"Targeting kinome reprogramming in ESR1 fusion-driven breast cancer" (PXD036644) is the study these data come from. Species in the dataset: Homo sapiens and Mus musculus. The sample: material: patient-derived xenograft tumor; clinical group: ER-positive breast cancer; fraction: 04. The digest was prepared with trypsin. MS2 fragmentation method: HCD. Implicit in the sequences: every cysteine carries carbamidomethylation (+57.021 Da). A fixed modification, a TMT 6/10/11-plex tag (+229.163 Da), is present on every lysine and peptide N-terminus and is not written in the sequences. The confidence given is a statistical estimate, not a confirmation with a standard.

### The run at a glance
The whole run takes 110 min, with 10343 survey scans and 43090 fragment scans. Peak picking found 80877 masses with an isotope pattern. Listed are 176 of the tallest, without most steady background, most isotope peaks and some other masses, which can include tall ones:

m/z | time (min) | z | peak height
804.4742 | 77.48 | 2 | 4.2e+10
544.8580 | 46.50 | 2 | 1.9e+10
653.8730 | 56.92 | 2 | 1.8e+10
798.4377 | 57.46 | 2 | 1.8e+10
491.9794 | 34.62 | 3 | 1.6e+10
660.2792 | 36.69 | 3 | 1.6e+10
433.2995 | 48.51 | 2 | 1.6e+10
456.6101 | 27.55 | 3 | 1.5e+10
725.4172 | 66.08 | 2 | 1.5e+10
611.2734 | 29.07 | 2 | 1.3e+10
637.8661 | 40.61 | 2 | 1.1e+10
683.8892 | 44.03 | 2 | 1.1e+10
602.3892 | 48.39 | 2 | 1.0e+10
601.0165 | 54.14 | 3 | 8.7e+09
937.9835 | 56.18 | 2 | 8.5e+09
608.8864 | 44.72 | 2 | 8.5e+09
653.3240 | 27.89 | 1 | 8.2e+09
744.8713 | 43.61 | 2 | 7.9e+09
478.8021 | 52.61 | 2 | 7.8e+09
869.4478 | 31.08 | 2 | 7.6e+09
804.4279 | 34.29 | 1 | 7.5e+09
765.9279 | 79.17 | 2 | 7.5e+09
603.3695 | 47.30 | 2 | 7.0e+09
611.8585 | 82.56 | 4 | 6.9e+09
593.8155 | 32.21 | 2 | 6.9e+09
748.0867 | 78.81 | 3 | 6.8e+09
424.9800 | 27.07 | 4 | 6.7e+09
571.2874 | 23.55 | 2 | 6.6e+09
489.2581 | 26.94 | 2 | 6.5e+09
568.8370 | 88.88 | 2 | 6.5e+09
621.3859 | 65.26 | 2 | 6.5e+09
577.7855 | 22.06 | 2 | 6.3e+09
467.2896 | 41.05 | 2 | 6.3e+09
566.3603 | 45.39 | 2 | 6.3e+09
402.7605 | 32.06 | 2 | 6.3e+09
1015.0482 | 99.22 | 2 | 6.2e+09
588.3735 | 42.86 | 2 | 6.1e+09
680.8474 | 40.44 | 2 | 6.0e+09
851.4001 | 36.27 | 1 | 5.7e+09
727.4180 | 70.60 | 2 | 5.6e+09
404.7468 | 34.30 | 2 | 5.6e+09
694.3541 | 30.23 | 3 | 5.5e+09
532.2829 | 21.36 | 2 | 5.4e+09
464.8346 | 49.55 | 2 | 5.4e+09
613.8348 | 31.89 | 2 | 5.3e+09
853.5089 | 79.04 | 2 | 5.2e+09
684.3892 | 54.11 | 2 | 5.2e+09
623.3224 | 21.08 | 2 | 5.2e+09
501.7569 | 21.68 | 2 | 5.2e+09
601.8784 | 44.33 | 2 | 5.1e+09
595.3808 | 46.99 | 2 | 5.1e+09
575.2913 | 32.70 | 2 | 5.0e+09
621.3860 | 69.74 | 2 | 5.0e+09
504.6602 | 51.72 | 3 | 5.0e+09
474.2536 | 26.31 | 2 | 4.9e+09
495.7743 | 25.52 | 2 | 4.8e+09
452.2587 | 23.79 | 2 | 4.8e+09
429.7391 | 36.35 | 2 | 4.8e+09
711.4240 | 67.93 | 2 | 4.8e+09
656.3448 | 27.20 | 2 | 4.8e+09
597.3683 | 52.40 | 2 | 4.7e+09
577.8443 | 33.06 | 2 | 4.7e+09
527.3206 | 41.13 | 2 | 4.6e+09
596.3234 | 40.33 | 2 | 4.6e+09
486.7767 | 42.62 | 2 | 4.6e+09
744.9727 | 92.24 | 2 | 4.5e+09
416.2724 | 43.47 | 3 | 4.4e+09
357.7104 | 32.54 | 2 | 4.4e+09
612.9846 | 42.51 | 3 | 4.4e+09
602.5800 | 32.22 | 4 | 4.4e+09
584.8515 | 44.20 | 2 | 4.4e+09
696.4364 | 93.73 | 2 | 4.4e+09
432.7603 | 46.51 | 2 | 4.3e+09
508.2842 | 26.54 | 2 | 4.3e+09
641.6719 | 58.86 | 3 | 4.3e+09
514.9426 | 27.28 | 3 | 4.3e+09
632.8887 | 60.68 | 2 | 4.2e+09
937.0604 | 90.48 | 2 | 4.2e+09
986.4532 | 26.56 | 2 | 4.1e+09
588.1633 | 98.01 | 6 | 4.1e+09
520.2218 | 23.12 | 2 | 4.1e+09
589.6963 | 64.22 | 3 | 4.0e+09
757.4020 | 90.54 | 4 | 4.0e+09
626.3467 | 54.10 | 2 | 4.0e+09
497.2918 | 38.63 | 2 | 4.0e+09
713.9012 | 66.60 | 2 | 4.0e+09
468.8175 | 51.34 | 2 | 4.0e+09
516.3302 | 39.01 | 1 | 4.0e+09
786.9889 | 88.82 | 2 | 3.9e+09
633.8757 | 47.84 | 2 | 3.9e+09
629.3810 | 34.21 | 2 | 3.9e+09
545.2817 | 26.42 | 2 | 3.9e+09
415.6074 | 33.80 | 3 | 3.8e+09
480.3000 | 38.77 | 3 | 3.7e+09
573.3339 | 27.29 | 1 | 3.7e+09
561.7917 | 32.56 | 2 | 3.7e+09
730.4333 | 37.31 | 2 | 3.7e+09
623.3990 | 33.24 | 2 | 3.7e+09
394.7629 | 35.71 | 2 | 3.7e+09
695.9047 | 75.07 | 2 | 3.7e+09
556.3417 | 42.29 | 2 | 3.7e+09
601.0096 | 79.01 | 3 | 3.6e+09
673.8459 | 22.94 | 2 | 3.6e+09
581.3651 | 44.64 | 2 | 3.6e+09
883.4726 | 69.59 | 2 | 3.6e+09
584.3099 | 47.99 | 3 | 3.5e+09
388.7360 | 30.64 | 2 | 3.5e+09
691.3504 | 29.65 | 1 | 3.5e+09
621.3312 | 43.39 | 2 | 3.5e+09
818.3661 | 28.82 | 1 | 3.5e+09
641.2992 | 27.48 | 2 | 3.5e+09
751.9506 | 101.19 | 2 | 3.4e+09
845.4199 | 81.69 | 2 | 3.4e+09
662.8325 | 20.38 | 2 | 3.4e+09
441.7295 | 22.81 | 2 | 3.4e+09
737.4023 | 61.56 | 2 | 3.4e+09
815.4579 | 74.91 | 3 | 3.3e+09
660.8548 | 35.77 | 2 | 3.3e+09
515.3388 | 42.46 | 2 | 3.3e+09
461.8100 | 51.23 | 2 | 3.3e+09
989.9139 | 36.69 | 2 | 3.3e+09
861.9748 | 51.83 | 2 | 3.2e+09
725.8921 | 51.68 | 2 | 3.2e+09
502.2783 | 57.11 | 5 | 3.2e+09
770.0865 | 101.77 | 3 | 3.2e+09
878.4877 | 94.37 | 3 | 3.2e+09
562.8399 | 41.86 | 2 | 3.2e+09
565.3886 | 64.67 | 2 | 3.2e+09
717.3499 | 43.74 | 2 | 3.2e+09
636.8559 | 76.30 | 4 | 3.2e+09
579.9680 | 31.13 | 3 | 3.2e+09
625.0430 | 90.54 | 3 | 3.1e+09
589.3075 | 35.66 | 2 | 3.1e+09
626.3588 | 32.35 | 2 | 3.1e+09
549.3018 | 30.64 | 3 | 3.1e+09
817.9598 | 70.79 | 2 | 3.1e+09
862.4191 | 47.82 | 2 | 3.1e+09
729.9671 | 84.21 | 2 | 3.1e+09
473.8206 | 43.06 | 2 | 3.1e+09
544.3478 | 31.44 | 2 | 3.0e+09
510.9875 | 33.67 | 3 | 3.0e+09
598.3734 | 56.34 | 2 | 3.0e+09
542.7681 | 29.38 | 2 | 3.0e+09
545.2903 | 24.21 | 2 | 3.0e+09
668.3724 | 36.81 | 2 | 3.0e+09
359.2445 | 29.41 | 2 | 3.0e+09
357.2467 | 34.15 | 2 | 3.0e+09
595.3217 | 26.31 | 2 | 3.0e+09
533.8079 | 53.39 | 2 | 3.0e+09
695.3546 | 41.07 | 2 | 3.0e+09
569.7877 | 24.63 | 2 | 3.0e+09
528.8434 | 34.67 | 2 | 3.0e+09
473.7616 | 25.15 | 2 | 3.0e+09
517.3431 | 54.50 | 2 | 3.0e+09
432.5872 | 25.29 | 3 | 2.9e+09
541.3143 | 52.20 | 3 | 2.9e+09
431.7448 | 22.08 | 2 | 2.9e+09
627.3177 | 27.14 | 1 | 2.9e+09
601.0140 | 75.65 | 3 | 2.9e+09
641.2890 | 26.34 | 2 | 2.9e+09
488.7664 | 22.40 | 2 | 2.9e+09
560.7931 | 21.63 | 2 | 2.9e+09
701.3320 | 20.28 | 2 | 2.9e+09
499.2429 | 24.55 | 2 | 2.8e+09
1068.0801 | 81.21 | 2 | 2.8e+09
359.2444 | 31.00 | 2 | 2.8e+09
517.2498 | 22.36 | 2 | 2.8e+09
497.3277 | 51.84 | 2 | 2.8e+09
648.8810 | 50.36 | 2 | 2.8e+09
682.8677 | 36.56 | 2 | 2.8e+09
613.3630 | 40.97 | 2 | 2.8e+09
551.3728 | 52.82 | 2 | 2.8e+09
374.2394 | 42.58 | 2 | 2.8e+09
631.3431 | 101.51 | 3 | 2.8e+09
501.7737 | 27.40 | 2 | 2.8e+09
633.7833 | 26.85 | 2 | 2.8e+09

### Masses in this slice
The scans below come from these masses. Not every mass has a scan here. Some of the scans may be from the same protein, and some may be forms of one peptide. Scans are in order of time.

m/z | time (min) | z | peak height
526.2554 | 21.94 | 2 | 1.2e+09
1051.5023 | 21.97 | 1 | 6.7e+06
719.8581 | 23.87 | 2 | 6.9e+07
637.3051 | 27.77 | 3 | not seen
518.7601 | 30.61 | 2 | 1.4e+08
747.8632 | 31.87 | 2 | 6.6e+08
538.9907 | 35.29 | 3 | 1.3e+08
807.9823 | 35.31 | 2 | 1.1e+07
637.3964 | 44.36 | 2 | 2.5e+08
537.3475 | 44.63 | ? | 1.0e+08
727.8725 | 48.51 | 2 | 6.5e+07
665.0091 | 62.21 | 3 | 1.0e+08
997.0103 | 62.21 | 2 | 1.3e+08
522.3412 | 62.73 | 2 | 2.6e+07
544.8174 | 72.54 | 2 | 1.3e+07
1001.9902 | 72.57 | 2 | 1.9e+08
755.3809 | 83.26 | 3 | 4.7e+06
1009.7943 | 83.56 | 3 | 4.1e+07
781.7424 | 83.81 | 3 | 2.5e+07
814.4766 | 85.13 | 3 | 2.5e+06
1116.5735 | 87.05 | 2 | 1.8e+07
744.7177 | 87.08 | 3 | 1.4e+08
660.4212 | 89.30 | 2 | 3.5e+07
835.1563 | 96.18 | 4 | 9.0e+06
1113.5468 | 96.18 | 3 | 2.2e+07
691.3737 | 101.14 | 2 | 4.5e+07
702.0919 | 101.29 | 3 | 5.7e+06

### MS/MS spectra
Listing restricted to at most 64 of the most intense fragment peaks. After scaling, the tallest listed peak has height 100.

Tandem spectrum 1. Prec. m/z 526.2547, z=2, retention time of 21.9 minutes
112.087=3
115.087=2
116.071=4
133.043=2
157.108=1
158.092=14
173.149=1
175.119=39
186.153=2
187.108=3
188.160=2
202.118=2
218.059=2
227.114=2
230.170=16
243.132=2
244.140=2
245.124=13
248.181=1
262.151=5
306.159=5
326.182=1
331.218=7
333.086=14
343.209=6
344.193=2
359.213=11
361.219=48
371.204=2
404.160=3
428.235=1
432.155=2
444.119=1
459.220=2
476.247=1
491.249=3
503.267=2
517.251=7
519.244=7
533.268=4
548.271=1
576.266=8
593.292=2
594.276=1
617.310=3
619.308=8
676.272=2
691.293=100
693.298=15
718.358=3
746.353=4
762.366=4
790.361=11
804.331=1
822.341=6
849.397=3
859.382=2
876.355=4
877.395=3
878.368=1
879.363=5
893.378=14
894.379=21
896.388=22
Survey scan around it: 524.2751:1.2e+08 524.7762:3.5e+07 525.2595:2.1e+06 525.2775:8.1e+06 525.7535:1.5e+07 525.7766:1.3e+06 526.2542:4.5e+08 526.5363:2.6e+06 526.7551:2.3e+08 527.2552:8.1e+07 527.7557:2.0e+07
Possible identities:
  ECGDVSR | 0.99
From: Transcription elongation factor A protein-like 3 (TCEAL3, Q969E4, Homo sapiens) (or a close relative)
Peak identities: 112.087 -> R-NH3 immonium, 133.043 -> C(cam) immonium, 157.108 -> y1-H2O, 158.092 -> y1-NH3, 175.119 -> y1, 187.108 -> VS internal, 218.059 -> CG internal, 230.170 -> cleaved tag, 244.140 -> y2-H2O, 245.124 -> y2-NH3, 262.151 -> y2, 331.218 -> a1, 333.086 -> CGD internal, 343.209 -> y3-H2O, 344.193 -> y3-NH3, 359.213 -> b1, 361.219 -> y3, 432.155 -> CGDV internal, 459.220 -> y4-NH3, 476.247 -> y4, 491.249 -> a2, 517.251 -> precursor-H2O^2, 519.244 -> b2, 533.268 -> y5, 548.271 -> a3, 576.266 -> b3, 676.272 -> y6-NH3, 691.293 -> b4, 693.298 -> y6, 762.366 -> a5, 790.361 -> b5, 849.397 -> a6, 859.382 -> b6-H2O, 877.395 -> b6

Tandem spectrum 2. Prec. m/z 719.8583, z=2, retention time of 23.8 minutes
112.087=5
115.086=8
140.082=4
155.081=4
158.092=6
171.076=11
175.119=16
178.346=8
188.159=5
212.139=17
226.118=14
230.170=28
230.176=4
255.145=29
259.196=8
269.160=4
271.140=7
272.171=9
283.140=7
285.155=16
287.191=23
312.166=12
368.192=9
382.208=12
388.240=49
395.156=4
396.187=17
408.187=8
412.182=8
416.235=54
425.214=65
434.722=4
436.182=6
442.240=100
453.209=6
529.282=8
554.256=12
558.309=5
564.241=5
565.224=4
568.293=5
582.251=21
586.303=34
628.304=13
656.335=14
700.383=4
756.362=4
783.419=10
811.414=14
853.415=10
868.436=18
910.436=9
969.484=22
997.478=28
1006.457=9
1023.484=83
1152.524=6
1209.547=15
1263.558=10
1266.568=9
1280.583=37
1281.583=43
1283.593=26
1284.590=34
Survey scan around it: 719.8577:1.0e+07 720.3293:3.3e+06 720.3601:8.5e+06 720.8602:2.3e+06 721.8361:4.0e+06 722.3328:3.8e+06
Possible identities:
  GEP[+15.9949]GPQGEP[+15.9949]GPR | 0.75
From: Collagen alpha-2(VIII) chain (Col8a2, P25318, Mus musculus), if the peptide is right
Peak identities: 112.087 -> R-NH3 immonium, 155.081 -> GP internal, 158.092 -> y1-NH3, 171.076 -> P[+15.9949]G internal, 175.119 -> y1, 226.118 -> PQ internal, 230.170 -> cleaved tag, 255.145 -> y2-NH3, 259.196 -> a1, 272.171 -> y2, 283.140 -> GPQ internal, 287.191 -> b1, 312.166 -> y3-NH3, 388.240 -> a2, 396.187 -> P[+15.9949]GPQ internal, 412.182 -> PQGE internal, 416.235 -> b2, 425.214 -> y4-NH3, 442.240 -> y4, 453.209 -> P[+15.9949]GPQG internal, 529.282 -> b3, 554.256 -> y5-NH3, 558.309 -> a4, 568.293 -> b4-H2O, 582.251 -> P[+15.9949]GPQGE internal, 586.303 -> b4, 628.304 -> y6, 756.362 -> y7, 783.419 -> a6, 811.414 -> b6, 853.415 -> y8, 868.436 -> b7, 910.436 -> y9, 969.484 -> a8, 997.478 -> b8, 1006.457 -> y10-NH3, 1023.484 -> y10, 1152.524 -> y11

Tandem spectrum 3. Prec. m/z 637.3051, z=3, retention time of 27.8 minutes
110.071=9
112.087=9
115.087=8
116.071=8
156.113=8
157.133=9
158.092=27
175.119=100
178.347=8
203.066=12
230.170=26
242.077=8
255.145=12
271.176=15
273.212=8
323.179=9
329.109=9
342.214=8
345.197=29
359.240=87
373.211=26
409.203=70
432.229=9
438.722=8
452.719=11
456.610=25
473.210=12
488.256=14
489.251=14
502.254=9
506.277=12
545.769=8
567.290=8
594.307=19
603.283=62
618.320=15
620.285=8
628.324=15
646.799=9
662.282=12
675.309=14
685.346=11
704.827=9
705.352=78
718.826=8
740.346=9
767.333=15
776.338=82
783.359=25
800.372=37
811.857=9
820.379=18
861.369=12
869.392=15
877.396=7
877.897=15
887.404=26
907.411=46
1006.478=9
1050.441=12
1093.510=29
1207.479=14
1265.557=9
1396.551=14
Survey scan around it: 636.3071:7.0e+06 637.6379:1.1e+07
Possible identities:
  DSGRGDSVSDSGSDALR | 0.99
From: Programmed cell death protein 4 (PDCD4, Q53EL6, Homo sapiens)
Peak identities: 112.087 -> R-NH3 immonium, 158.092 -> y1-NH3, 175.119 -> y1, 203.066 -> DS internal, 230.170 -> cleaved tag, 271.176 -> y2-NH3, 323.179 -> b4^2, 342.214 -> y3-NH3, 345.197 -> b1, 359.240 -> y3, 409.203 -> b6^2, 432.229 -> b2, 452.719 -> b7^2, 489.251 -> b3, 502.254 -> b8^2, 545.769 -> b9^2, 603.283 -> b10^2, 618.320 -> y6, 628.324 -> b4-NH3, 646.799 -> b11^2, 675.309 -> b12^2, 685.346 -> b5-NH3, 705.352 -> y7, 718.826 -> b13^2, 767.333 -> b14-H2O^2, 776.338 -> b14^2, 783.359 -> y16^2, 800.372 -> b6-NH3, 811.857 -> b15^2, 820.379 -> y8, 887.404 -> b7-NH3, 907.411 -> y9, 1006.478 -> y10, 1093.510 -> y11, 1265.557 -> y13

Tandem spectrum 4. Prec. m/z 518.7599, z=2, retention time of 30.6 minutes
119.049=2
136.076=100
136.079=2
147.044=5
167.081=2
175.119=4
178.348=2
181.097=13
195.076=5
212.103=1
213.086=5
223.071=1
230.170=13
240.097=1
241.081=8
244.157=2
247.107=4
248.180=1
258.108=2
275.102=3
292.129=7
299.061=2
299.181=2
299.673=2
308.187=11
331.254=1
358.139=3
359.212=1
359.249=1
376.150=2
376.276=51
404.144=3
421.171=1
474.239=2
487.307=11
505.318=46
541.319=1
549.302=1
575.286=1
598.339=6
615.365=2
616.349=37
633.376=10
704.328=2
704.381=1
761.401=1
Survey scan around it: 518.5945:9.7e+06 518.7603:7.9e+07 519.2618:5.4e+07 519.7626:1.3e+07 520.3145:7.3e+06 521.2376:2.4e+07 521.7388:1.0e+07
Possible identities: unassigned

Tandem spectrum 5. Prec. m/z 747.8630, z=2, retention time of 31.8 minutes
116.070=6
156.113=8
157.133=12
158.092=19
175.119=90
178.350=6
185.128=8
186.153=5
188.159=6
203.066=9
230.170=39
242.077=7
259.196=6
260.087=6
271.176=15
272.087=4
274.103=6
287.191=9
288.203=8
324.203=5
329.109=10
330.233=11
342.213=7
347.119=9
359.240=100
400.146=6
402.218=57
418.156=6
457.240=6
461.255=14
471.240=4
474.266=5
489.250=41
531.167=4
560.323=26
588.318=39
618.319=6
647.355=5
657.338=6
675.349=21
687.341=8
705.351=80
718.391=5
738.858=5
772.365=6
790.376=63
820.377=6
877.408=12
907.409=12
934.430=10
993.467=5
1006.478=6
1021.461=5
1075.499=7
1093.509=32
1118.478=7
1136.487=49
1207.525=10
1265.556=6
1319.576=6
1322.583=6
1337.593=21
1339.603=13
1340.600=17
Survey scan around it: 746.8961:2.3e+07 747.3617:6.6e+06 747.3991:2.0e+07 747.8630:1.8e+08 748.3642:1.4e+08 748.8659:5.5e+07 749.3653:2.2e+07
Relative to scan 3, this peptide measures about 415.18 Da lighter. Shared peaks include that scan's y1, y3, y6, y7, y8, y9, y10 and y11.
Possible identities:
  GDSVSDSGSDALR | 0.99
From: Programmed cell death protein 4 (PDCD4, Q53EL6, Homo sapiens)
Peak identities: 157.133 -> AL-CO internal, 158.092 -> y1-NH3, 175.119 -> y1, 185.128 -> AL internal, 203.066 -> DS internal, 230.170 -> cleaved tag, 242.077 -> DSG-H2O internal, 259.196 -> a1, 260.087 -> DSG internal, 271.176 -> y2-NH3, 274.103 -> SDA internal, 287.191 -> b1, 288.203 -> y2, 342.213 -> y3-NH3, 347.119 -> SDSG internal, 359.240 -> y3, 402.218 -> b2, 457.240 -> y4-NH3, 461.255 -> a3, 471.240 -> b3-H2O, 474.266 -> y4, 489.250 -> b3, 560.323 -> a4, 588.318 -> b4, 618.319 -> y6, 647.355 -> a5, 657.338 -> b5-H2O, 675.349 -> b5, 687.341 -> y7-H2O, 705.351 -> y7, 738.858 -> precursor-H2O^2, 772.365 -> b6-H2O, 790.376 -> b6, 820.377 -> y8, 877.408 -> b7, 907.409 -> y9, 934.430 -> b8, 993.467 -> a9, 1006.478 -> y10, 1021.461 -> b9, 1075.499 -> y11-H2O, 1093.509 -> y11, 1118.478 -> b10-H2O, 1136.487 -> b10, 1207.525 -> b11

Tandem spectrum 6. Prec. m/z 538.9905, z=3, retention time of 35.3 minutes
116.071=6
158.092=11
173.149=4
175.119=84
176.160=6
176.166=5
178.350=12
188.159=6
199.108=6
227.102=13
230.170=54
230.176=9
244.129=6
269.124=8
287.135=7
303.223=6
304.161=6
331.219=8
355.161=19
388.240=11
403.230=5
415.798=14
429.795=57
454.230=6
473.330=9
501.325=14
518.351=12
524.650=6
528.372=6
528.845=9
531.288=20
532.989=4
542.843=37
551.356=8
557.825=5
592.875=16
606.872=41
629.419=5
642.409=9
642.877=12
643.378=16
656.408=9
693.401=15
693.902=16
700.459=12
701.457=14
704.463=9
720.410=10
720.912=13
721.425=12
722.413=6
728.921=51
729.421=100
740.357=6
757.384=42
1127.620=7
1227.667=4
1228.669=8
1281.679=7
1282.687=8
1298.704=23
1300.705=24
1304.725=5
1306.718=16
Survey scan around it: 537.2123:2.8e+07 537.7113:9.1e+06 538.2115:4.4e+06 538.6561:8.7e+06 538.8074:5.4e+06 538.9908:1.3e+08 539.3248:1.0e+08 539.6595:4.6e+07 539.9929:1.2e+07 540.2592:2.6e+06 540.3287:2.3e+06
Possible identities:
  TGLKPEQVER | 0.99
From: Aspartate aminotransferase, mitochondrial (GOT2, P00505, Homo sapiens)
Peak identities: 158.092 -> y1-NH3, 175.119 -> y1, 199.108 -> PE-CO internal, 227.102 -> PE internal, 230.170 -> cleaved tag, 287.135 -> y2-NH3, 303.223 -> a1, 304.161 -> y2, 331.219 -> b1, 355.161 -> PEQ internal, 388.240 -> b2, 403.230 -> y3, 429.795 -> b4^2, 454.230 -> PEQV internal, 473.330 -> a3, 501.325 -> b3, 528.372 -> GLK internal, 531.288 -> y4, 532.989 -> precursor-H2O^3, 542.843 -> b6^2, 557.825 -> y7^2, 606.872 -> b7^2, 642.877 -> y9^2, 643.378 -> y9^2 isotope, 656.408 -> b8^2, 740.357 -> y6-NH3, 757.384 -> y6

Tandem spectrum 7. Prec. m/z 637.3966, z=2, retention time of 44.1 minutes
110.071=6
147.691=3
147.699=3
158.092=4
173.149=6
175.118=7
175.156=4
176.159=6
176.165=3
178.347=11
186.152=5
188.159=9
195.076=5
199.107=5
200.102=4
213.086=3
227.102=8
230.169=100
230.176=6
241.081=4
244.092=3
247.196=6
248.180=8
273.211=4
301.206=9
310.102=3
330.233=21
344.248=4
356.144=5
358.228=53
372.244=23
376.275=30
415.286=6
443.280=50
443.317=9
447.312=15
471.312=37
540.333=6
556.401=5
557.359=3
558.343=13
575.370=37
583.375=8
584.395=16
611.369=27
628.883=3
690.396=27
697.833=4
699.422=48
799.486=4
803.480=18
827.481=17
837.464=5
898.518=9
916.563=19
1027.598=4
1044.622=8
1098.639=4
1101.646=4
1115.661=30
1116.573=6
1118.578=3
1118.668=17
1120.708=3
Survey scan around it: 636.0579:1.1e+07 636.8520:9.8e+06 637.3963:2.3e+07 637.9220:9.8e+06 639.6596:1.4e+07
Possible identities:
  QLIDQAK | 0.99
From: Copper homeostasis protein cutC homolog (Cutc, Q9D8X1, Mus musculus)
Peak identities: 200.102 -> QA internal, 230.169 -> cleaved tag, 244.092 -> DQ internal, 330.233 -> a1, 358.228 -> b1, 376.275 -> y1, 443.317 -> a2, 447.312 -> y2, 471.312 -> b2, 556.401 -> a3, 557.359 -> y3-H2O, 558.343 -> y3-NH3, 575.370 -> y3, 584.395 -> b3, 628.883 -> precursor-NH3^2, 690.396 -> y4, 699.422 -> b4, 799.486 -> a5, 803.480 -> y5, 827.481 -> b5, 898.518 -> b6, 916.563 -> y6

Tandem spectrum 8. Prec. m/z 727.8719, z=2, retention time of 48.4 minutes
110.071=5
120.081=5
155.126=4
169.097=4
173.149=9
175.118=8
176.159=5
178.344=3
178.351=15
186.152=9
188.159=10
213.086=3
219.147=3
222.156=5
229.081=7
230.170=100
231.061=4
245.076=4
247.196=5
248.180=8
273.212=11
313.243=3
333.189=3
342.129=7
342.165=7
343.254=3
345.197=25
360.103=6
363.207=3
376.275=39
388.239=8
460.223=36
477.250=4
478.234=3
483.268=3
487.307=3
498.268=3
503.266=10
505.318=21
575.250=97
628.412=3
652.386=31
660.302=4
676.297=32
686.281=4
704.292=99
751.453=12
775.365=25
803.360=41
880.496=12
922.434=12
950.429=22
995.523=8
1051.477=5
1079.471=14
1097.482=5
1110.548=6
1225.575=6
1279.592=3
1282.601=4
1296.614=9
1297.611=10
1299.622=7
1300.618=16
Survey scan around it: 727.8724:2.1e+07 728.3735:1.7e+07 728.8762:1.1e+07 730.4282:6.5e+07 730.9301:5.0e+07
Possible identities:
  DDDEVFEK | 0.99
From: Eukaryotic translation initiation factor 4 gamma 1 (EIF4G1, Q04637, Homo sapiens)
Peak identities: 120.081 -> F immonium, 230.170 -> cleaved tag, 231.061 -> DD internal, 245.076 -> DE internal, 345.197 -> b1, 360.103 -> DDE internal, 376.275 -> y1, 460.223 -> b2, 487.307 -> y2-H2O, 498.268 -> y6^2, 505.318 -> y2, 575.250 -> b3, 652.386 -> y3, 676.297 -> a4, 686.281 -> b4-H2O, 704.292 -> b4, 751.453 -> y4, 775.365 -> a5, 803.360 -> b5, 880.496 -> y5, 922.434 -> a6, 950.429 -> b6, 995.523 -> y6, 1051.477 -> a7, 1079.471 -> b7, 1110.548 -> y7

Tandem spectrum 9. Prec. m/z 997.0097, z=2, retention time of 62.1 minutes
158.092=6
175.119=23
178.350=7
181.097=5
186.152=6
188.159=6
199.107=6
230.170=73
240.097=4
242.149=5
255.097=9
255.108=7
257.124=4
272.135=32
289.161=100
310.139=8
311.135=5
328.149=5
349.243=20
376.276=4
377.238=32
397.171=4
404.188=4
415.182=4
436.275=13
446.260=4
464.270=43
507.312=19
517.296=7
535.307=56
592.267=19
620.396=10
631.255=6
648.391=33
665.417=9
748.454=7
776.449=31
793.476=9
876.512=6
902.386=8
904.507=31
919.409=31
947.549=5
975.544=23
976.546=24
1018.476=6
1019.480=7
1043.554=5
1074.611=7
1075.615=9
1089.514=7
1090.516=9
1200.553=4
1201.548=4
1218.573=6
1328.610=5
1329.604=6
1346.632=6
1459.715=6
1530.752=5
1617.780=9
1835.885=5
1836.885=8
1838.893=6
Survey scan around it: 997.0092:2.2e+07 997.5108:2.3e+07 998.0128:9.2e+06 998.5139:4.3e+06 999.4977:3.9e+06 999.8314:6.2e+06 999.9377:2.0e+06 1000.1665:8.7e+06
Possible identities:
  FSALQQAVPTESTDNR | 0.99
From: Eukaryotic translation initiation factor 4 gamma 1 (EIF4G1, Q04637, Homo sapiens)
Peak identities: 158.092 -> y1-NH3, 175.119 -> y1, 181.097 -> PT-H2O internal, 199.107 -> PT internal, 230.170 -> cleaved tag, 242.149 -> LQ internal, 257.124 -> QQ internal, 272.135 -> y2-NH3, 289.161 -> y2, 310.139 -> PTE-H2O internal, 328.149 -> PTE internal, 349.243 -> a1, 377.238 -> b1, 404.188 -> y3, 415.182 -> PTES internal, 436.275 -> a2, 446.260 -> b2-H2O, 464.270 -> b2, 507.312 -> a3, 517.296 -> b3-H2O, 535.307 -> b3, 592.267 -> y5, 620.396 -> a4, 631.255 -> PTESTD internal, 648.391 -> b4, 748.454 -> a5, 776.449 -> b5, 876.512 -> a6, 902.386 -> y8-NH3, 904.507 -> b6, 919.409 -> y8, 947.549 -> a7, 975.544 -> b7, 976.546 -> b7 isotope, 1018.476 -> y9, 1019.480 -> y9 isotope, 1074.611 -> b8, 1075.615 -> b8 isotope, 1089.514 -> y10, 1090.516 -> y10 isotope, 1200.553 -> y11-NH3, 1201.548 -> y11-NH3 isotope, 1328.610 -> y12-NH3, 1329.604 -> y12-NH3 isotope

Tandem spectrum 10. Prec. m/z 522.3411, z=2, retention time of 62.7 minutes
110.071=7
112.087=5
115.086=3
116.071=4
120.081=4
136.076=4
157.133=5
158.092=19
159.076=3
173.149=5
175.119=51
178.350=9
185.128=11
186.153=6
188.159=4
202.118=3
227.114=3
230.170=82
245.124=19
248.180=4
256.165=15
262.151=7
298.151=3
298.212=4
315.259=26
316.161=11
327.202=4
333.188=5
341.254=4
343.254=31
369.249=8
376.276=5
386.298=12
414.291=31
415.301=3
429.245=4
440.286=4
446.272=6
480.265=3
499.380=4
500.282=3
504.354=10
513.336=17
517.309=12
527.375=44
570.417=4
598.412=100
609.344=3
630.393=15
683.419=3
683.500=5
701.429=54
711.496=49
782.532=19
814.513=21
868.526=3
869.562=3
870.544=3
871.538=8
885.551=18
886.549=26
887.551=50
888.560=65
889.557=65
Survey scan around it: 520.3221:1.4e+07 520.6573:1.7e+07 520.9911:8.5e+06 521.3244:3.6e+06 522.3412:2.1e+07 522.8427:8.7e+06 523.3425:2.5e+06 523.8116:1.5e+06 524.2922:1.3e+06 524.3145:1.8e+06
Possible identities:
  IALALASR | 0.99
From: Glutathione hydrolase 7 (GGT7, Q9UJ14, Homo sapiens)
Peak identities: 112.087 -> R-NH3 immonium, 157.133 -> AL-CO internal, 158.092 -> y1-NH3, 159.076 -> AS internal, 175.119 -> y1, 185.128 -> AL internal, 230.170 -> cleaved tag, 245.124 -> y2-NH3, 256.165 -> ALA internal, 262.151 -> y2, 298.212 -> LAL internal, 315.259 -> a1, 316.161 -> y3-NH3, 333.188 -> y3, 343.254 -> b1, 369.249 -> ALAL internal, 386.298 -> a2, 414.291 -> b2, 429.245 -> y4-NH3, 446.272 -> y4, 499.380 -> a3, 500.282 -> y5-NH3, 513.336 -> precursor-H2O^2, 517.309 -> y5, 527.375 -> b3, 570.417 -> a4, 598.412 -> b4, 630.393 -> y6, 683.419 -> y7-H2O, 683.500 -> a5, 701.429 -> y7, 711.496 -> b5, 782.532 -> b6, 869.562 -> b7

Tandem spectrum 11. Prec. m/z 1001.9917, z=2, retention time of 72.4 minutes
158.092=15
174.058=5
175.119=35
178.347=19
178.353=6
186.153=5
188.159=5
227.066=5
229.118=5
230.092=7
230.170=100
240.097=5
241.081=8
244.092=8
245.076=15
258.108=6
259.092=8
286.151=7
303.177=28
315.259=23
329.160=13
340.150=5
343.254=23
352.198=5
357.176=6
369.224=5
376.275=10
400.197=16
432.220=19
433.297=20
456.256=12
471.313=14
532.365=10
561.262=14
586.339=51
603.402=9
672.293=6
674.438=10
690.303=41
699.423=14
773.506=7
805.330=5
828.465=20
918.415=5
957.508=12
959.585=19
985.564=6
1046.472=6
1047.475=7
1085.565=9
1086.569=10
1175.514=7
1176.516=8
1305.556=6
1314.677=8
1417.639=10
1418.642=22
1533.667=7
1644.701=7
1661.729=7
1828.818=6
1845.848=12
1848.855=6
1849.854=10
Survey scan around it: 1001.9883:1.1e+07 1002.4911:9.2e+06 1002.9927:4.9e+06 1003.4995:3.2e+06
Possible identities:
  IQDLEEQLDEEEGAR | 0.99
From: Myosin-10 (MYH10, P35580, Homo sapiens)
Peak identities: 158.092 -> y1-NH3, 175.119 -> y1, 227.066 -> DE-H2O internal, 229.118 -> DL internal, 230.170 -> cleaved tag, 240.097 -> EQ-H2O internal, 241.081 -> EE-H2O internal, 244.092 -> QD internal, 245.076 -> DE internal, 258.108 -> EQ internal, 259.092 -> EE internal, 286.151 -> y3-NH3, 303.177 -> y3, 315.259 -> a1, 343.254 -> b1, 357.176 -> QDL internal, 432.220 -> y4, 471.313 -> b2, 561.262 -> y5, 586.339 -> b3, 672.293 -> y6-H2O, 690.303 -> y6, 699.423 -> b4, 805.330 -> y7, 828.465 -> b5, 918.415 -> y8, 957.508 -> b6, 1046.472 -> y9, 1047.475 -> y9 isotope, 1085.565 -> b7, 1086.569 -> b7 isotope, 1175.514 -> y10, 1176.516 -> y10 isotope, 1417.639 -> y12

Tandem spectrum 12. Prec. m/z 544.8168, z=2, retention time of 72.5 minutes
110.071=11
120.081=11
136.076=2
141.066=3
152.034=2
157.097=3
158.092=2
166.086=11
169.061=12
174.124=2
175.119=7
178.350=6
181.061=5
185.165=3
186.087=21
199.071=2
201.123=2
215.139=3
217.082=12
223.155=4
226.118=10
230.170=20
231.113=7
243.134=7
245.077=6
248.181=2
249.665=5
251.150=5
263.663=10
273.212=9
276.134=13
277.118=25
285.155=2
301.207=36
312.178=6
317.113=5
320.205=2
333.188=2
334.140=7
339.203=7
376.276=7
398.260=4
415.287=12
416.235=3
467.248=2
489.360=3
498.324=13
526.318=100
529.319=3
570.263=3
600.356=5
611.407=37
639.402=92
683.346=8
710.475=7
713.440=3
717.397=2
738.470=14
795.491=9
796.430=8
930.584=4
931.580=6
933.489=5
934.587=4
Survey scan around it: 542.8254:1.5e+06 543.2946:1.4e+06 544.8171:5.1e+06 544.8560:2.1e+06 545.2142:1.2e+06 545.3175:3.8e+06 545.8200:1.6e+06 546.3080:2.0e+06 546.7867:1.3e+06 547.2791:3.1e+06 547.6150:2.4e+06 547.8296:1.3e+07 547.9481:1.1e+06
Possible identities:
  APQLVGQF | 0.99
From: Programmed cell death protein 4 (PDCD4, Q53EL6, Homo sapiens)
Peak identities: 120.081 -> F immonium, 157.097 -> VG internal, 158.092 -> GQ-CO internal, 166.086 -> y1, 186.087 -> GQ internal, 226.118 -> PQ internal, 230.170 -> cleaved tag, 273.212 -> a1, 276.134 -> y2-H2O, 277.118 -> y2-NH3, 285.155 -> VGQ internal, 301.207 -> b1, 334.140 -> y3-NH3, 339.203 -> PQL internal, 398.260 -> b2, 498.324 -> a3, 526.318 -> b3, 611.407 -> a4, 639.402 -> b4, 710.475 -> a5, 738.470 -> b5, 795.491 -> b6

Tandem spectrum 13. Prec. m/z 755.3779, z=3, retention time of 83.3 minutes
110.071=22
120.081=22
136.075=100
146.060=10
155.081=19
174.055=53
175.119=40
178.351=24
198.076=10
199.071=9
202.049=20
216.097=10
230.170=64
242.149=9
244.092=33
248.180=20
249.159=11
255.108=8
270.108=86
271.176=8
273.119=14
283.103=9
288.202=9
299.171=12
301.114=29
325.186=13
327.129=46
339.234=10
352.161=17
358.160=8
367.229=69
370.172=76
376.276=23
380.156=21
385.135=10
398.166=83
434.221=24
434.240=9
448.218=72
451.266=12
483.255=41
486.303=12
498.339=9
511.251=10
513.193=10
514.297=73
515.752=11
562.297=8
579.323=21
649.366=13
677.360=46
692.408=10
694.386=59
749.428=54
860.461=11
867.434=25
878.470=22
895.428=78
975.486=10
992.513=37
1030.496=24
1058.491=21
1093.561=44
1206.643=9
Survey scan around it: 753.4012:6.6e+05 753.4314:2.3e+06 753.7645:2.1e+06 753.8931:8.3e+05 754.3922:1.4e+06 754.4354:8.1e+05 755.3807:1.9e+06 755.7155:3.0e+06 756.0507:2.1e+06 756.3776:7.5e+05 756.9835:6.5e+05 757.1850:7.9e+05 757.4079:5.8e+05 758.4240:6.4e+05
Possible identities:
  HFYW[+31.9898]YLTNEGIQYLR | 0.90
From: Small ribosomal subunit protein eS10 (Gm49804, A0A3B2W864, Mus musculus)
Peak identities: 110.071 -> H immonium, 120.081 -> F immonium, 136.075 -> Y immonium, 175.119 -> y1, 216.097 -> TN internal, 230.170 -> cleaved tag, 242.149 -> IQ internal, 244.092 -> NE internal, 271.176 -> y2-NH3, 283.103 -> NEG-H2O internal, 288.202 -> y2, 299.171 -> GIQ internal, 301.114 -> NEG internal, 339.234 -> a1, 367.229 -> b1, 434.240 -> y3-NH3, 448.218 -> b4^2, 451.266 -> y3, 486.303 -> a2, 514.297 -> b2, 562.297 -> y4-NH3, 579.323 -> y4, 649.366 -> a3, 677.360 -> b3, 692.408 -> y5, 749.428 -> y6, 860.461 -> y7-H2O, 867.434 -> a4, 878.470 -> y7, 895.428 -> b4, 975.486 -> y8-NH3, 992.513 -> y8, 1030.496 -> a5, 1058.491 -> b5, 1093.561 -> y9, 1206.643 -> y10

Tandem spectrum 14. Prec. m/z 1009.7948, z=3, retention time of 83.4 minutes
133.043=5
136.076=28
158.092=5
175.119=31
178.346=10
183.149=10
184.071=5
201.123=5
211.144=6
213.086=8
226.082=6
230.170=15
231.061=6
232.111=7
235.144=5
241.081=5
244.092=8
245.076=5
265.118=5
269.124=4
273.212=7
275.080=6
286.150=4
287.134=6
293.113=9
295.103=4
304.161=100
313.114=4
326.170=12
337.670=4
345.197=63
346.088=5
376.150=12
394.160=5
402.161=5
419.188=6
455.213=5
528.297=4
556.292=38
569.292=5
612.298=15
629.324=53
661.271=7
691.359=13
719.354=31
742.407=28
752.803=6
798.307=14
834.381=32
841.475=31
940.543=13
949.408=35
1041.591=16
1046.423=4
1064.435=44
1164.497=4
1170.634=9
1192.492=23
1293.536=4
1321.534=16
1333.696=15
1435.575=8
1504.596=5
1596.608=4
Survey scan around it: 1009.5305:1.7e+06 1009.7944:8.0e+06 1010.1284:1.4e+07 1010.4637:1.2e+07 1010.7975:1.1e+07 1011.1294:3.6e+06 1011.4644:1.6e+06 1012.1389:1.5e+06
Possible identities:
  DPNYDDDQENCVYETVVLPLDER | 0.99
From: Programmed cell death protein 4 (PDCD4, Q53EL6, Homo sapiens)
Peak identities: 133.043 -> C(cam) immonium, 136.076 -> Y immonium, 158.092 -> y1-NH3, 175.119 -> y1, 183.149 -> LP-CO internal, 201.123 -> TV internal, 211.144 -> LP internal, 230.170 -> cleaved tag, 231.061 -> DD internal, 244.092 -> DQ internal, 245.076 -> DE internal, 265.118 -> YE-CO internal, 275.080 -> NC internal, 286.150 -> y2-H2O, 287.134 -> y2-NH3, 293.113 -> YE internal, 304.161 -> y2, 326.170 -> PLD internal, 345.197 -> b1, 346.088 -> DDD internal, 376.150 -> YET-H2O internal, 394.160 -> YET internal, 402.161 -> y3-NH3, 419.188 -> y3, 455.213 -> PLDE internal, 528.297 -> a3, 556.292 -> b3, 612.298 -> y5-NH3, 629.324 -> y5, 691.359 -> a4, 719.354 -> b4, 742.407 -> y6, 834.381 -> b5, 841.475 -> y7, 940.543 -> y8, 949.408 -> b6, 1041.591 -> y9, 1046.423 -> b7-H2O, 1064.435 -> b7, 1164.497 -> a8, 1170.634 -> y10, 1192.492 -> b8, 1293.536 -> a9, 1321.534 -> b9, 1333.696 -> y11, 1435.575 -> b10

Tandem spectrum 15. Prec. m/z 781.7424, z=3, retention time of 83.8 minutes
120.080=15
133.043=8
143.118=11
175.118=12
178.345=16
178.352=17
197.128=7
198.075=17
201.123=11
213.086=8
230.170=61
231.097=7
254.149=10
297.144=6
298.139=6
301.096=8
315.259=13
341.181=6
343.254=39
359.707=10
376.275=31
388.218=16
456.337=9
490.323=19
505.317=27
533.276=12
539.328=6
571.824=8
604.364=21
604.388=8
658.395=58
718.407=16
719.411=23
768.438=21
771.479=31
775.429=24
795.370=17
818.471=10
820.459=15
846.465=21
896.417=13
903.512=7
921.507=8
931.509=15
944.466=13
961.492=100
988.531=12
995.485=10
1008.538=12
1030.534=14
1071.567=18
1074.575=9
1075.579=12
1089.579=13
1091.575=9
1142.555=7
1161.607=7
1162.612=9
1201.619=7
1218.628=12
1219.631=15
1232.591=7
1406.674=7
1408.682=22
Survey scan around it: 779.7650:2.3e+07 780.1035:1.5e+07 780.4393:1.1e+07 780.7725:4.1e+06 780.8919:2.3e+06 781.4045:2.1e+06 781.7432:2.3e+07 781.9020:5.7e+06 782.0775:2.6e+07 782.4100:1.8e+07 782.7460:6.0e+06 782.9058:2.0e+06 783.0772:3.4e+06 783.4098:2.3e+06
Possible identities:
  LLSDLCGTVM[+15.9949]STTDVEK | 0.99
From: Programmed cell death protein 4 (PDCD4, Q53EL6, Homo sapiens)
Peak identities: 133.043 -> C(cam) immonium, 230.170 -> cleaved tag, 315.259 -> a1, 343.254 -> b1, 376.275 -> y1, 456.337 -> b2, 505.317 -> y2, 604.388 -> y3, 658.395 -> b4, 719.411 -> y4, 771.479 -> b5, 820.459 -> y5, 903.512 -> a6, 921.507 -> y6, 931.509 -> b6, 988.531 -> b7, 1008.538 -> y7, 1071.567 -> b8-H2O, 1089.579 -> b8, 1091.575 -> y8-CH4SO

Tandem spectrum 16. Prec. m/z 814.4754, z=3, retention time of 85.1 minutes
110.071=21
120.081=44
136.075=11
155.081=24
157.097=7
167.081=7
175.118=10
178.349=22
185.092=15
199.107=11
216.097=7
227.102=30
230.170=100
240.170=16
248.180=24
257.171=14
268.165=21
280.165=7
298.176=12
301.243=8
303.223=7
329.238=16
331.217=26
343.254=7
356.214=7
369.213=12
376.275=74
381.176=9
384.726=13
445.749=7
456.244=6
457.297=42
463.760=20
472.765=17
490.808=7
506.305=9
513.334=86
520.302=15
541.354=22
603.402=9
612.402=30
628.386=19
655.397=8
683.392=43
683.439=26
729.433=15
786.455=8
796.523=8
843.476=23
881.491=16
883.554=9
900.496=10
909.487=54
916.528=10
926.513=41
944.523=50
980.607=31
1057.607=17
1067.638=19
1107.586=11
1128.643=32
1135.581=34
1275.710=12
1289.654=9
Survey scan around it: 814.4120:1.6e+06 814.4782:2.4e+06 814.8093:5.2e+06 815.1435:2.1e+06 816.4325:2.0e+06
Possible identities:
  TPLSTGGTLAFVSPSLAVHK | 0.99
From: Transcriptional repressor p66-alpha (GATAD2A, Q86YP4, Homo sapiens)
Peak identities: 110.071 -> H immonium, 120.081 -> F immonium, 157.097 -> SP-CO internal, 167.081 -> SP-H2O internal, 185.092 -> SP internal, 216.097 -> TGG internal, 230.170 -> cleaved tag, 257.171 -> y2^2, 280.165 -> PLS-H2O internal, 298.176 -> PLS internal, 303.223 -> a1, 331.217 -> b1, 369.213 -> PSLA internal, 376.275 -> y1, 456.244 -> PLSTG internal, 490.808 -> y7^2, 513.334 -> y2, 541.354 -> b3, 612.402 -> y3, 628.386 -> b4, 683.439 -> y4, 729.433 -> b5, 786.455 -> b6, 796.523 -> y5, 843.476 -> b7, 883.554 -> y6, 916.528 -> a8, 926.513 -> b8-H2O, 944.523 -> b8, 980.607 -> y7, 1057.607 -> b9, 1067.638 -> y8, 1128.643 -> b10, 1275.710 -> b11

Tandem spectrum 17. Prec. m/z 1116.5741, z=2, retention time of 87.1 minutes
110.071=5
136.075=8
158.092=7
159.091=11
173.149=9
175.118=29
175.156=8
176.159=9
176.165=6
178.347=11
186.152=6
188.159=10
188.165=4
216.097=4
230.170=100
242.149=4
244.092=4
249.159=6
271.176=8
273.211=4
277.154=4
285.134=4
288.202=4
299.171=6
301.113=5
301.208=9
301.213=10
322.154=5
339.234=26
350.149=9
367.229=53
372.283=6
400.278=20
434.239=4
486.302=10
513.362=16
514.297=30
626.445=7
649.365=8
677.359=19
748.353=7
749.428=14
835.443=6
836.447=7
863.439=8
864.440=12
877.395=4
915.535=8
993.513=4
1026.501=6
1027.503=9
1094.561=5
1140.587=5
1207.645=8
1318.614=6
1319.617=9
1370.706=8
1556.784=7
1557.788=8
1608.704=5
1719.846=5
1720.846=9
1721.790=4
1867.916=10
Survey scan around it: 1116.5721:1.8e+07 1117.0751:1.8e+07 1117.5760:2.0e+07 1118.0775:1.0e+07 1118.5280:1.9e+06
Compared with scan 13, the neutral mass is about 31.98 Da lighter. The peaks in common include scan 13's b1, b2, b3, y1, y2 and y6. Moved by the same mass: that scan's b4 to 863.439, b5 to 1026.501.
Possible identities:
  HFYWYLTNEGIQYLR | 0.99
From: Small ribosomal subunit protein eS10 (Gm49804, A0A3B2W864, Mus musculus)
Peak identities: 110.071 -> H immonium, 136.075 -> Y immonium, 158.092 -> y1-NH3, 159.091 -> W immonium, 175.118 -> y1, 230.170 -> cleaved tag, 271.176 -> y2-NH3, 288.202 -> y2, 299.171 -> GIQ internal, 301.113 -> NEG internal, 339.234 -> a1, 367.229 -> b1, 434.239 -> y3-NH3, 486.302 -> a2, 514.297 -> b2, 649.365 -> a3, 677.359 -> b3, 749.428 -> y6, 835.443 -> a4, 863.439 -> b4, 1026.501 -> b5

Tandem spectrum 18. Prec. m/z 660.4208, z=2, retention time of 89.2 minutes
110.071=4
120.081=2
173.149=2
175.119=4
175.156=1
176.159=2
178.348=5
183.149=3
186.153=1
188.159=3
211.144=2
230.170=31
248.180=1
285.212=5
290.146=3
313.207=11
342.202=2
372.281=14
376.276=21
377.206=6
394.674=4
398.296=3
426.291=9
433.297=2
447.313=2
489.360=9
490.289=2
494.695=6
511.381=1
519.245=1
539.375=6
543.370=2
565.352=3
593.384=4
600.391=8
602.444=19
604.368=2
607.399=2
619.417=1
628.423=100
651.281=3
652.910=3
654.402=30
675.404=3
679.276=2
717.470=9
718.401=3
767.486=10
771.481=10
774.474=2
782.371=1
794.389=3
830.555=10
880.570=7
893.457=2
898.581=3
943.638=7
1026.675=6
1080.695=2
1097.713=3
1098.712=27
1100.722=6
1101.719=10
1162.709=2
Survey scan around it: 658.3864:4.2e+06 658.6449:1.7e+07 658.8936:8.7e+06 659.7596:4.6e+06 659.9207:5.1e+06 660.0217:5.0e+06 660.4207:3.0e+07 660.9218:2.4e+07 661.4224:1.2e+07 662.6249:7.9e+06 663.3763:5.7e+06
Possible identities:
  M[+15.9949]ILDLLK | 0.90
  M[+15.9949]LLDILK | 0.05
From: Programmed cell death protein 4 (PDCD4, Q53EL6, Homo sapiens) (or a close relative)
Peak identities (best match): 230.170 -> cleaved tag, 376.276 -> y1, 377.206 -> b1, 426.291 -> b2-CH4SO, 489.360 -> y2, 490.289 -> b2, 539.375 -> b3-CH4SO, 602.444 -> y3, 628.423 -> precursor-CH4SO^2, 654.402 -> b4-CH4SO, 717.470 -> y4, 718.401 -> b4, 767.486 -> b5-CH4SO, 830.555 -> y5, 880.570 -> b6-CH4SO, 943.638 -> y6

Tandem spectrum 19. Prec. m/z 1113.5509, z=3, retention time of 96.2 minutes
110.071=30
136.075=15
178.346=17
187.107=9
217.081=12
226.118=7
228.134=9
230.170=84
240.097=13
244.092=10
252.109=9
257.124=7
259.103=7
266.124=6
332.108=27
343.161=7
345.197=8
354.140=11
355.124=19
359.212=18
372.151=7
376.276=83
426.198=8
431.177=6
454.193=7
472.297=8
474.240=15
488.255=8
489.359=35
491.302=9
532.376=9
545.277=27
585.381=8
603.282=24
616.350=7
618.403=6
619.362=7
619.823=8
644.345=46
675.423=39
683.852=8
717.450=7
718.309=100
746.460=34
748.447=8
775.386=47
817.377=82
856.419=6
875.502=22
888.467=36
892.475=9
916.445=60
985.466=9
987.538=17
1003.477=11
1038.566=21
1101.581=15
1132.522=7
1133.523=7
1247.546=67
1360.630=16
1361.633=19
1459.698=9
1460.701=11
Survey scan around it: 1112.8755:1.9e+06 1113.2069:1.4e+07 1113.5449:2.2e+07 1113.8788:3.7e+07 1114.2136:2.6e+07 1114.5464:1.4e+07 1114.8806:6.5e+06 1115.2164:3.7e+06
Possible identities:
  DEAVMLVNHQATGDVCTLMMCLQDK as its M+1 isotope | 0.90
From: Acyl-CoA:lysophosphatidylglycerol acyltransferase 1 (Lpgat1, Q91YX5, Mus musculus)
Peak identities: 110.071 -> H immonium, 230.170 -> cleaved tag, 345.197 -> b1, 376.276 -> y1, 474.240 -> b2, 491.302 -> y2, 545.277 -> b3, 616.350 -> a4, 619.362 -> y3, 619.823 -> b9^2, 644.345 -> b4, 683.852 -> b10^2, 775.386 -> b5, 888.467 -> b6, 892.475 -> y5, 985.466 -> b16^2, 987.538 -> b7, 1101.581 -> b8

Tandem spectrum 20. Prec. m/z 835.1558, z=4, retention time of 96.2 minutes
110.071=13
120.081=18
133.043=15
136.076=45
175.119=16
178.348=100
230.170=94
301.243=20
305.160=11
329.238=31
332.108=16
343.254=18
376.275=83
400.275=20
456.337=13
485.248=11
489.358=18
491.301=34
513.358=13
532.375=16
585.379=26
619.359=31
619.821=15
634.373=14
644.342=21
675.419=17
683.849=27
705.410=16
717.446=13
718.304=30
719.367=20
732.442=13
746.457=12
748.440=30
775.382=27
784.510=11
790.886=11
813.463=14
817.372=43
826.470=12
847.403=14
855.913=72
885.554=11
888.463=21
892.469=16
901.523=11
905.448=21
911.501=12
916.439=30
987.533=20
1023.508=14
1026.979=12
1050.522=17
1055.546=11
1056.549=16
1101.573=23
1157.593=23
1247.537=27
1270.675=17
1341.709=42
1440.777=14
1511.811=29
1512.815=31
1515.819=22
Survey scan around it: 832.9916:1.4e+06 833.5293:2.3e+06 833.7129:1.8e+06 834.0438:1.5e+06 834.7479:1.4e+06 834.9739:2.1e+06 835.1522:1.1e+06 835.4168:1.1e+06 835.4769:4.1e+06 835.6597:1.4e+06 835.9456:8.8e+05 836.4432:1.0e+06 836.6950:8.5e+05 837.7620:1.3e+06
Possible identities:
  DEAVMLVNHQATGDVCTLMMCLQDK | 0.99
From: Acyl-CoA:lysophosphatidylglycerol acyltransferase 1 (Lpgat1, Q91YX5, Mus musculus)
Peak identities: 110.071 -> H immonium, 133.043 -> C(cam) immonium, 230.170 -> cleaved tag, 376.275 -> y1, 491.301 -> y2, 619.359 -> y3, 619.821 -> b9^2, 644.342 -> b4, 683.849 -> b10^2, 719.367 -> b11^2, 732.442 -> y4, 775.382 -> b5, 847.403 -> b14-NH3^2, 855.913 -> b14^2, 888.463 -> b6, 892.469 -> y5, 905.448 -> b15^2, 987.533 -> b7, 1023.508 -> y6, 1026.979 -> b17-H2O^2, 1101.573 -> b8
Another precursor seems to contribute: VALTGLTVAEYFR, 2+, precursor 834.98. Ions: 175.119 -> y1, 400.275 -> b2, 485.248 -> y3, 513.358 -> b3, 784.510 -> b6, 885.554 -> b7, 1055.546 -> y9

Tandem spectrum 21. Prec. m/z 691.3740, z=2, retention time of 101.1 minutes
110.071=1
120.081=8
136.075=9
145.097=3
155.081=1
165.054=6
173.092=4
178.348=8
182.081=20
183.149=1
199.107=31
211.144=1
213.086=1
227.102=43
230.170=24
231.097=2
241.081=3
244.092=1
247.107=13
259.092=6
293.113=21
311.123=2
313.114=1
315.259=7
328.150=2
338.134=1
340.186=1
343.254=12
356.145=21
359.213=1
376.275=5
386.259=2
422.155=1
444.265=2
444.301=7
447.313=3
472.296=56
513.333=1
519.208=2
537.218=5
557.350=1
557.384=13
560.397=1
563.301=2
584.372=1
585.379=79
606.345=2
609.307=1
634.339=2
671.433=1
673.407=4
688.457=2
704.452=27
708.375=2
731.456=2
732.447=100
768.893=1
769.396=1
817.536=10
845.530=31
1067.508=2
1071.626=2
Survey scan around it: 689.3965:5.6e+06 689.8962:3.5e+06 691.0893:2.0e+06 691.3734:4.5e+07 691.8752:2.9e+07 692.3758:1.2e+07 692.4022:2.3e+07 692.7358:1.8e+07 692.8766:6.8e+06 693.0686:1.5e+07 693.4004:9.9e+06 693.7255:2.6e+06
Possible identities:
  LELFLPEEY | 0.99
From: Ubiquitin-conjugating enzyme E2 N (UBE2N, P61088, Homo sapiens)
Peak identities: 120.081 -> F immonium, 136.075 -> Y immonium, 182.081 -> y1, 183.149 -> LP-CO internal, 199.107 -> PE-CO internal, 211.144 -> LP internal, 227.102 -> PE internal, 230.170 -> cleaved tag, 231.097 -> EE-CO internal, 241.081 -> EE-H2O internal, 259.092 -> EE internal, 293.113 -> y2-H2O, 311.123 -> y2, 315.259 -> a1, 338.134 -> PEE-H2O internal, 340.186 -> LPE internal, 343.254 -> b1, 356.145 -> PEE internal, 422.155 -> y3-H2O, 444.301 -> a2, 472.296 -> b2, 519.208 -> y4-H2O, 537.218 -> y4, 557.384 -> a3, 585.379 -> b3, 704.452 -> a4, 732.447 -> b4, 817.536 -> a5, 845.530 -> b5, 1071.626 -> b7

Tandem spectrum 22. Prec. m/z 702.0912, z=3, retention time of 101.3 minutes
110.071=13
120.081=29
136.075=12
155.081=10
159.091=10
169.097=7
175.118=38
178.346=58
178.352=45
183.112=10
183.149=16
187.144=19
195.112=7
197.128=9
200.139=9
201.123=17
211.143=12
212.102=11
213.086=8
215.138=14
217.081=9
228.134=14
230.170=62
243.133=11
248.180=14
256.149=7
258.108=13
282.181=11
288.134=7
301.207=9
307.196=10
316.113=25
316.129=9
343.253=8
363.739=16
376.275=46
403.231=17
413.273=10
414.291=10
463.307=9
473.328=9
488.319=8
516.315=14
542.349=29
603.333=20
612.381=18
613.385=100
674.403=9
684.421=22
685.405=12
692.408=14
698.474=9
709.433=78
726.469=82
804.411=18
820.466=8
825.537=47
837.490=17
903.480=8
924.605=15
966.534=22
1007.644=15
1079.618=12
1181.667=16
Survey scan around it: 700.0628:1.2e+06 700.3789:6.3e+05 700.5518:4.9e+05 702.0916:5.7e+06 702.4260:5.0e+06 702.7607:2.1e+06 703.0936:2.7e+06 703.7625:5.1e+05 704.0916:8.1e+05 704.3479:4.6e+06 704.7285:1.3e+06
Possible identities:
  ALQALVVTLEQPPNLLR | 0.99
From: Eukaryotic translation initiation factor 4 gamma 1 (EIF4G1, Q04637, Homo sapiens)
Peak identities: 175.118 -> y1, 183.112 -> VT-H2O internal, 187.144 -> TL-CO internal, 195.112 -> PP internal, 197.128 -> TL-H2O internal, 200.139 -> NL-CO internal, 201.123 -> VT internal, 212.102 -> PN internal, 215.138 -> TL internal, 228.134 -> NL internal, 230.170 -> cleaved tag, 243.133 -> LE internal, 258.108 -> EQ internal, 301.207 -> b1, 413.273 -> LVVT internal, 414.291 -> b2, 542.349 -> b3, 612.381 -> y5, 613.385 -> b4, 692.408 -> y6-NH3, 698.474 -> a5, 709.433 -> y6, 726.469 -> b5, 820.466 -> y7-NH3, 825.537 -> b6, 837.490 -> y7, 924.605 -> b7, 966.534 -> y8, 1007.644 -> b8-H2O, 1079.618 -> y9

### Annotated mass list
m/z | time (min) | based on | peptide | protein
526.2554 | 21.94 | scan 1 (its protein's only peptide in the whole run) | ECGDVSR | TCEAL3 (or a close relative) (rests on one peptide)
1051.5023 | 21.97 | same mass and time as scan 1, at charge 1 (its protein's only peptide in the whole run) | ECGDVSR | TCEAL3 (or a close relative) (rests on one peptide)
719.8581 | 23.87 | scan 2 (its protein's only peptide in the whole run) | GEP[+15.9949]GPQGEP[+15.9949]GPR (uncertain) | Col8a2, if the peptide is right (rests on one peptide)
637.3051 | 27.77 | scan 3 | DSGRGDSVSDSGSDALR | PDCD4
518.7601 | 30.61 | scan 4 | not assigned | -
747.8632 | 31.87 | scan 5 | GDSVSDSGSDALR | PDCD4
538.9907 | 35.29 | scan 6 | TGLKPEQVER | GOT2
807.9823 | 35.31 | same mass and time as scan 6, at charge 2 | TGLKPEQVER | GOT2
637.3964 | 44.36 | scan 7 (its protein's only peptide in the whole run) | QLIDQAK | Cutc (rests on one peptide)
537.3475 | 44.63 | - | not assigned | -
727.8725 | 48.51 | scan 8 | DDDEVFEK | EIF4G1
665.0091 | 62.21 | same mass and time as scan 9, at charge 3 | FSALQQAVPTESTDNR | EIF4G1
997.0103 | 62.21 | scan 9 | FSALQQAVPTESTDNR | EIF4G1
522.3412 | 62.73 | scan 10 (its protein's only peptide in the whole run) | IALALASR | GGT7 (rests on one peptide)
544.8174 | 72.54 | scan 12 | APQLVGQF | PDCD4
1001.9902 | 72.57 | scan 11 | IQDLEEQLDEEEGAR | MYH10
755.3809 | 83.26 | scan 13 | HFYW[+31.9898]YLTNEGIQYLR | Small ribosomal subunit protein eS10 (A0A3B2W864)
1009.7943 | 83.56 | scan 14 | DPNYDDDQENCVYETVVLPLDER | PDCD4
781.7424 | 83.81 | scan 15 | LLSDLCGTVM[+15.9949]STTDVEK | PDCD4
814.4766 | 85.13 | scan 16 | TPLSTGGTLAFVSPSLAVHK | GATAD2A
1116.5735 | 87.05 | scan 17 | HFYWYLTNEGIQYLR | Small ribosomal subunit protein eS10 (A0A3B2W864)
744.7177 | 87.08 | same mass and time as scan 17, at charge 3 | HFYWYLTNEGIQYLR | Small ribosomal subunit protein eS10 (A0A3B2W864)
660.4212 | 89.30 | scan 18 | M[+15.9949]ILDLLK | PDCD4 (or a close relative)
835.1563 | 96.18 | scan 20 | DEAVMLVNHQATGDVCTLMMCLQDK | Lpgat1
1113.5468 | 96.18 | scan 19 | DEAVMLVNHQATGDVCTLMMCLQDK as its M+1 isotope | Lpgat1
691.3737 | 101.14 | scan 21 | LELFLPEEY | UBE2N
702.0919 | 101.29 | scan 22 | ALQALVVTLEQPPNLLR | EIF4G1

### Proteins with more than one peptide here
- Scans 3, 5, 12, 14, 15 and 18: 6 peptides of Programmed cell death protein 4 (PDCD4, Q53EL6, Homo sapiens). These scans cover residues 70-86, 140-162, 222-238, 257-264 and 382-388 of its 469 residues. 1 of the peptides could also come from a close relative.
- Scans 8, 9 and 22: 3 peptides of Eukaryotic translation initiation factor 4 gamma 1 (EIF4G1, Q04637, Homo sapiens). These scans cover residues 856-863, 1123-1138 and 1527-1543 of its 1599 residues.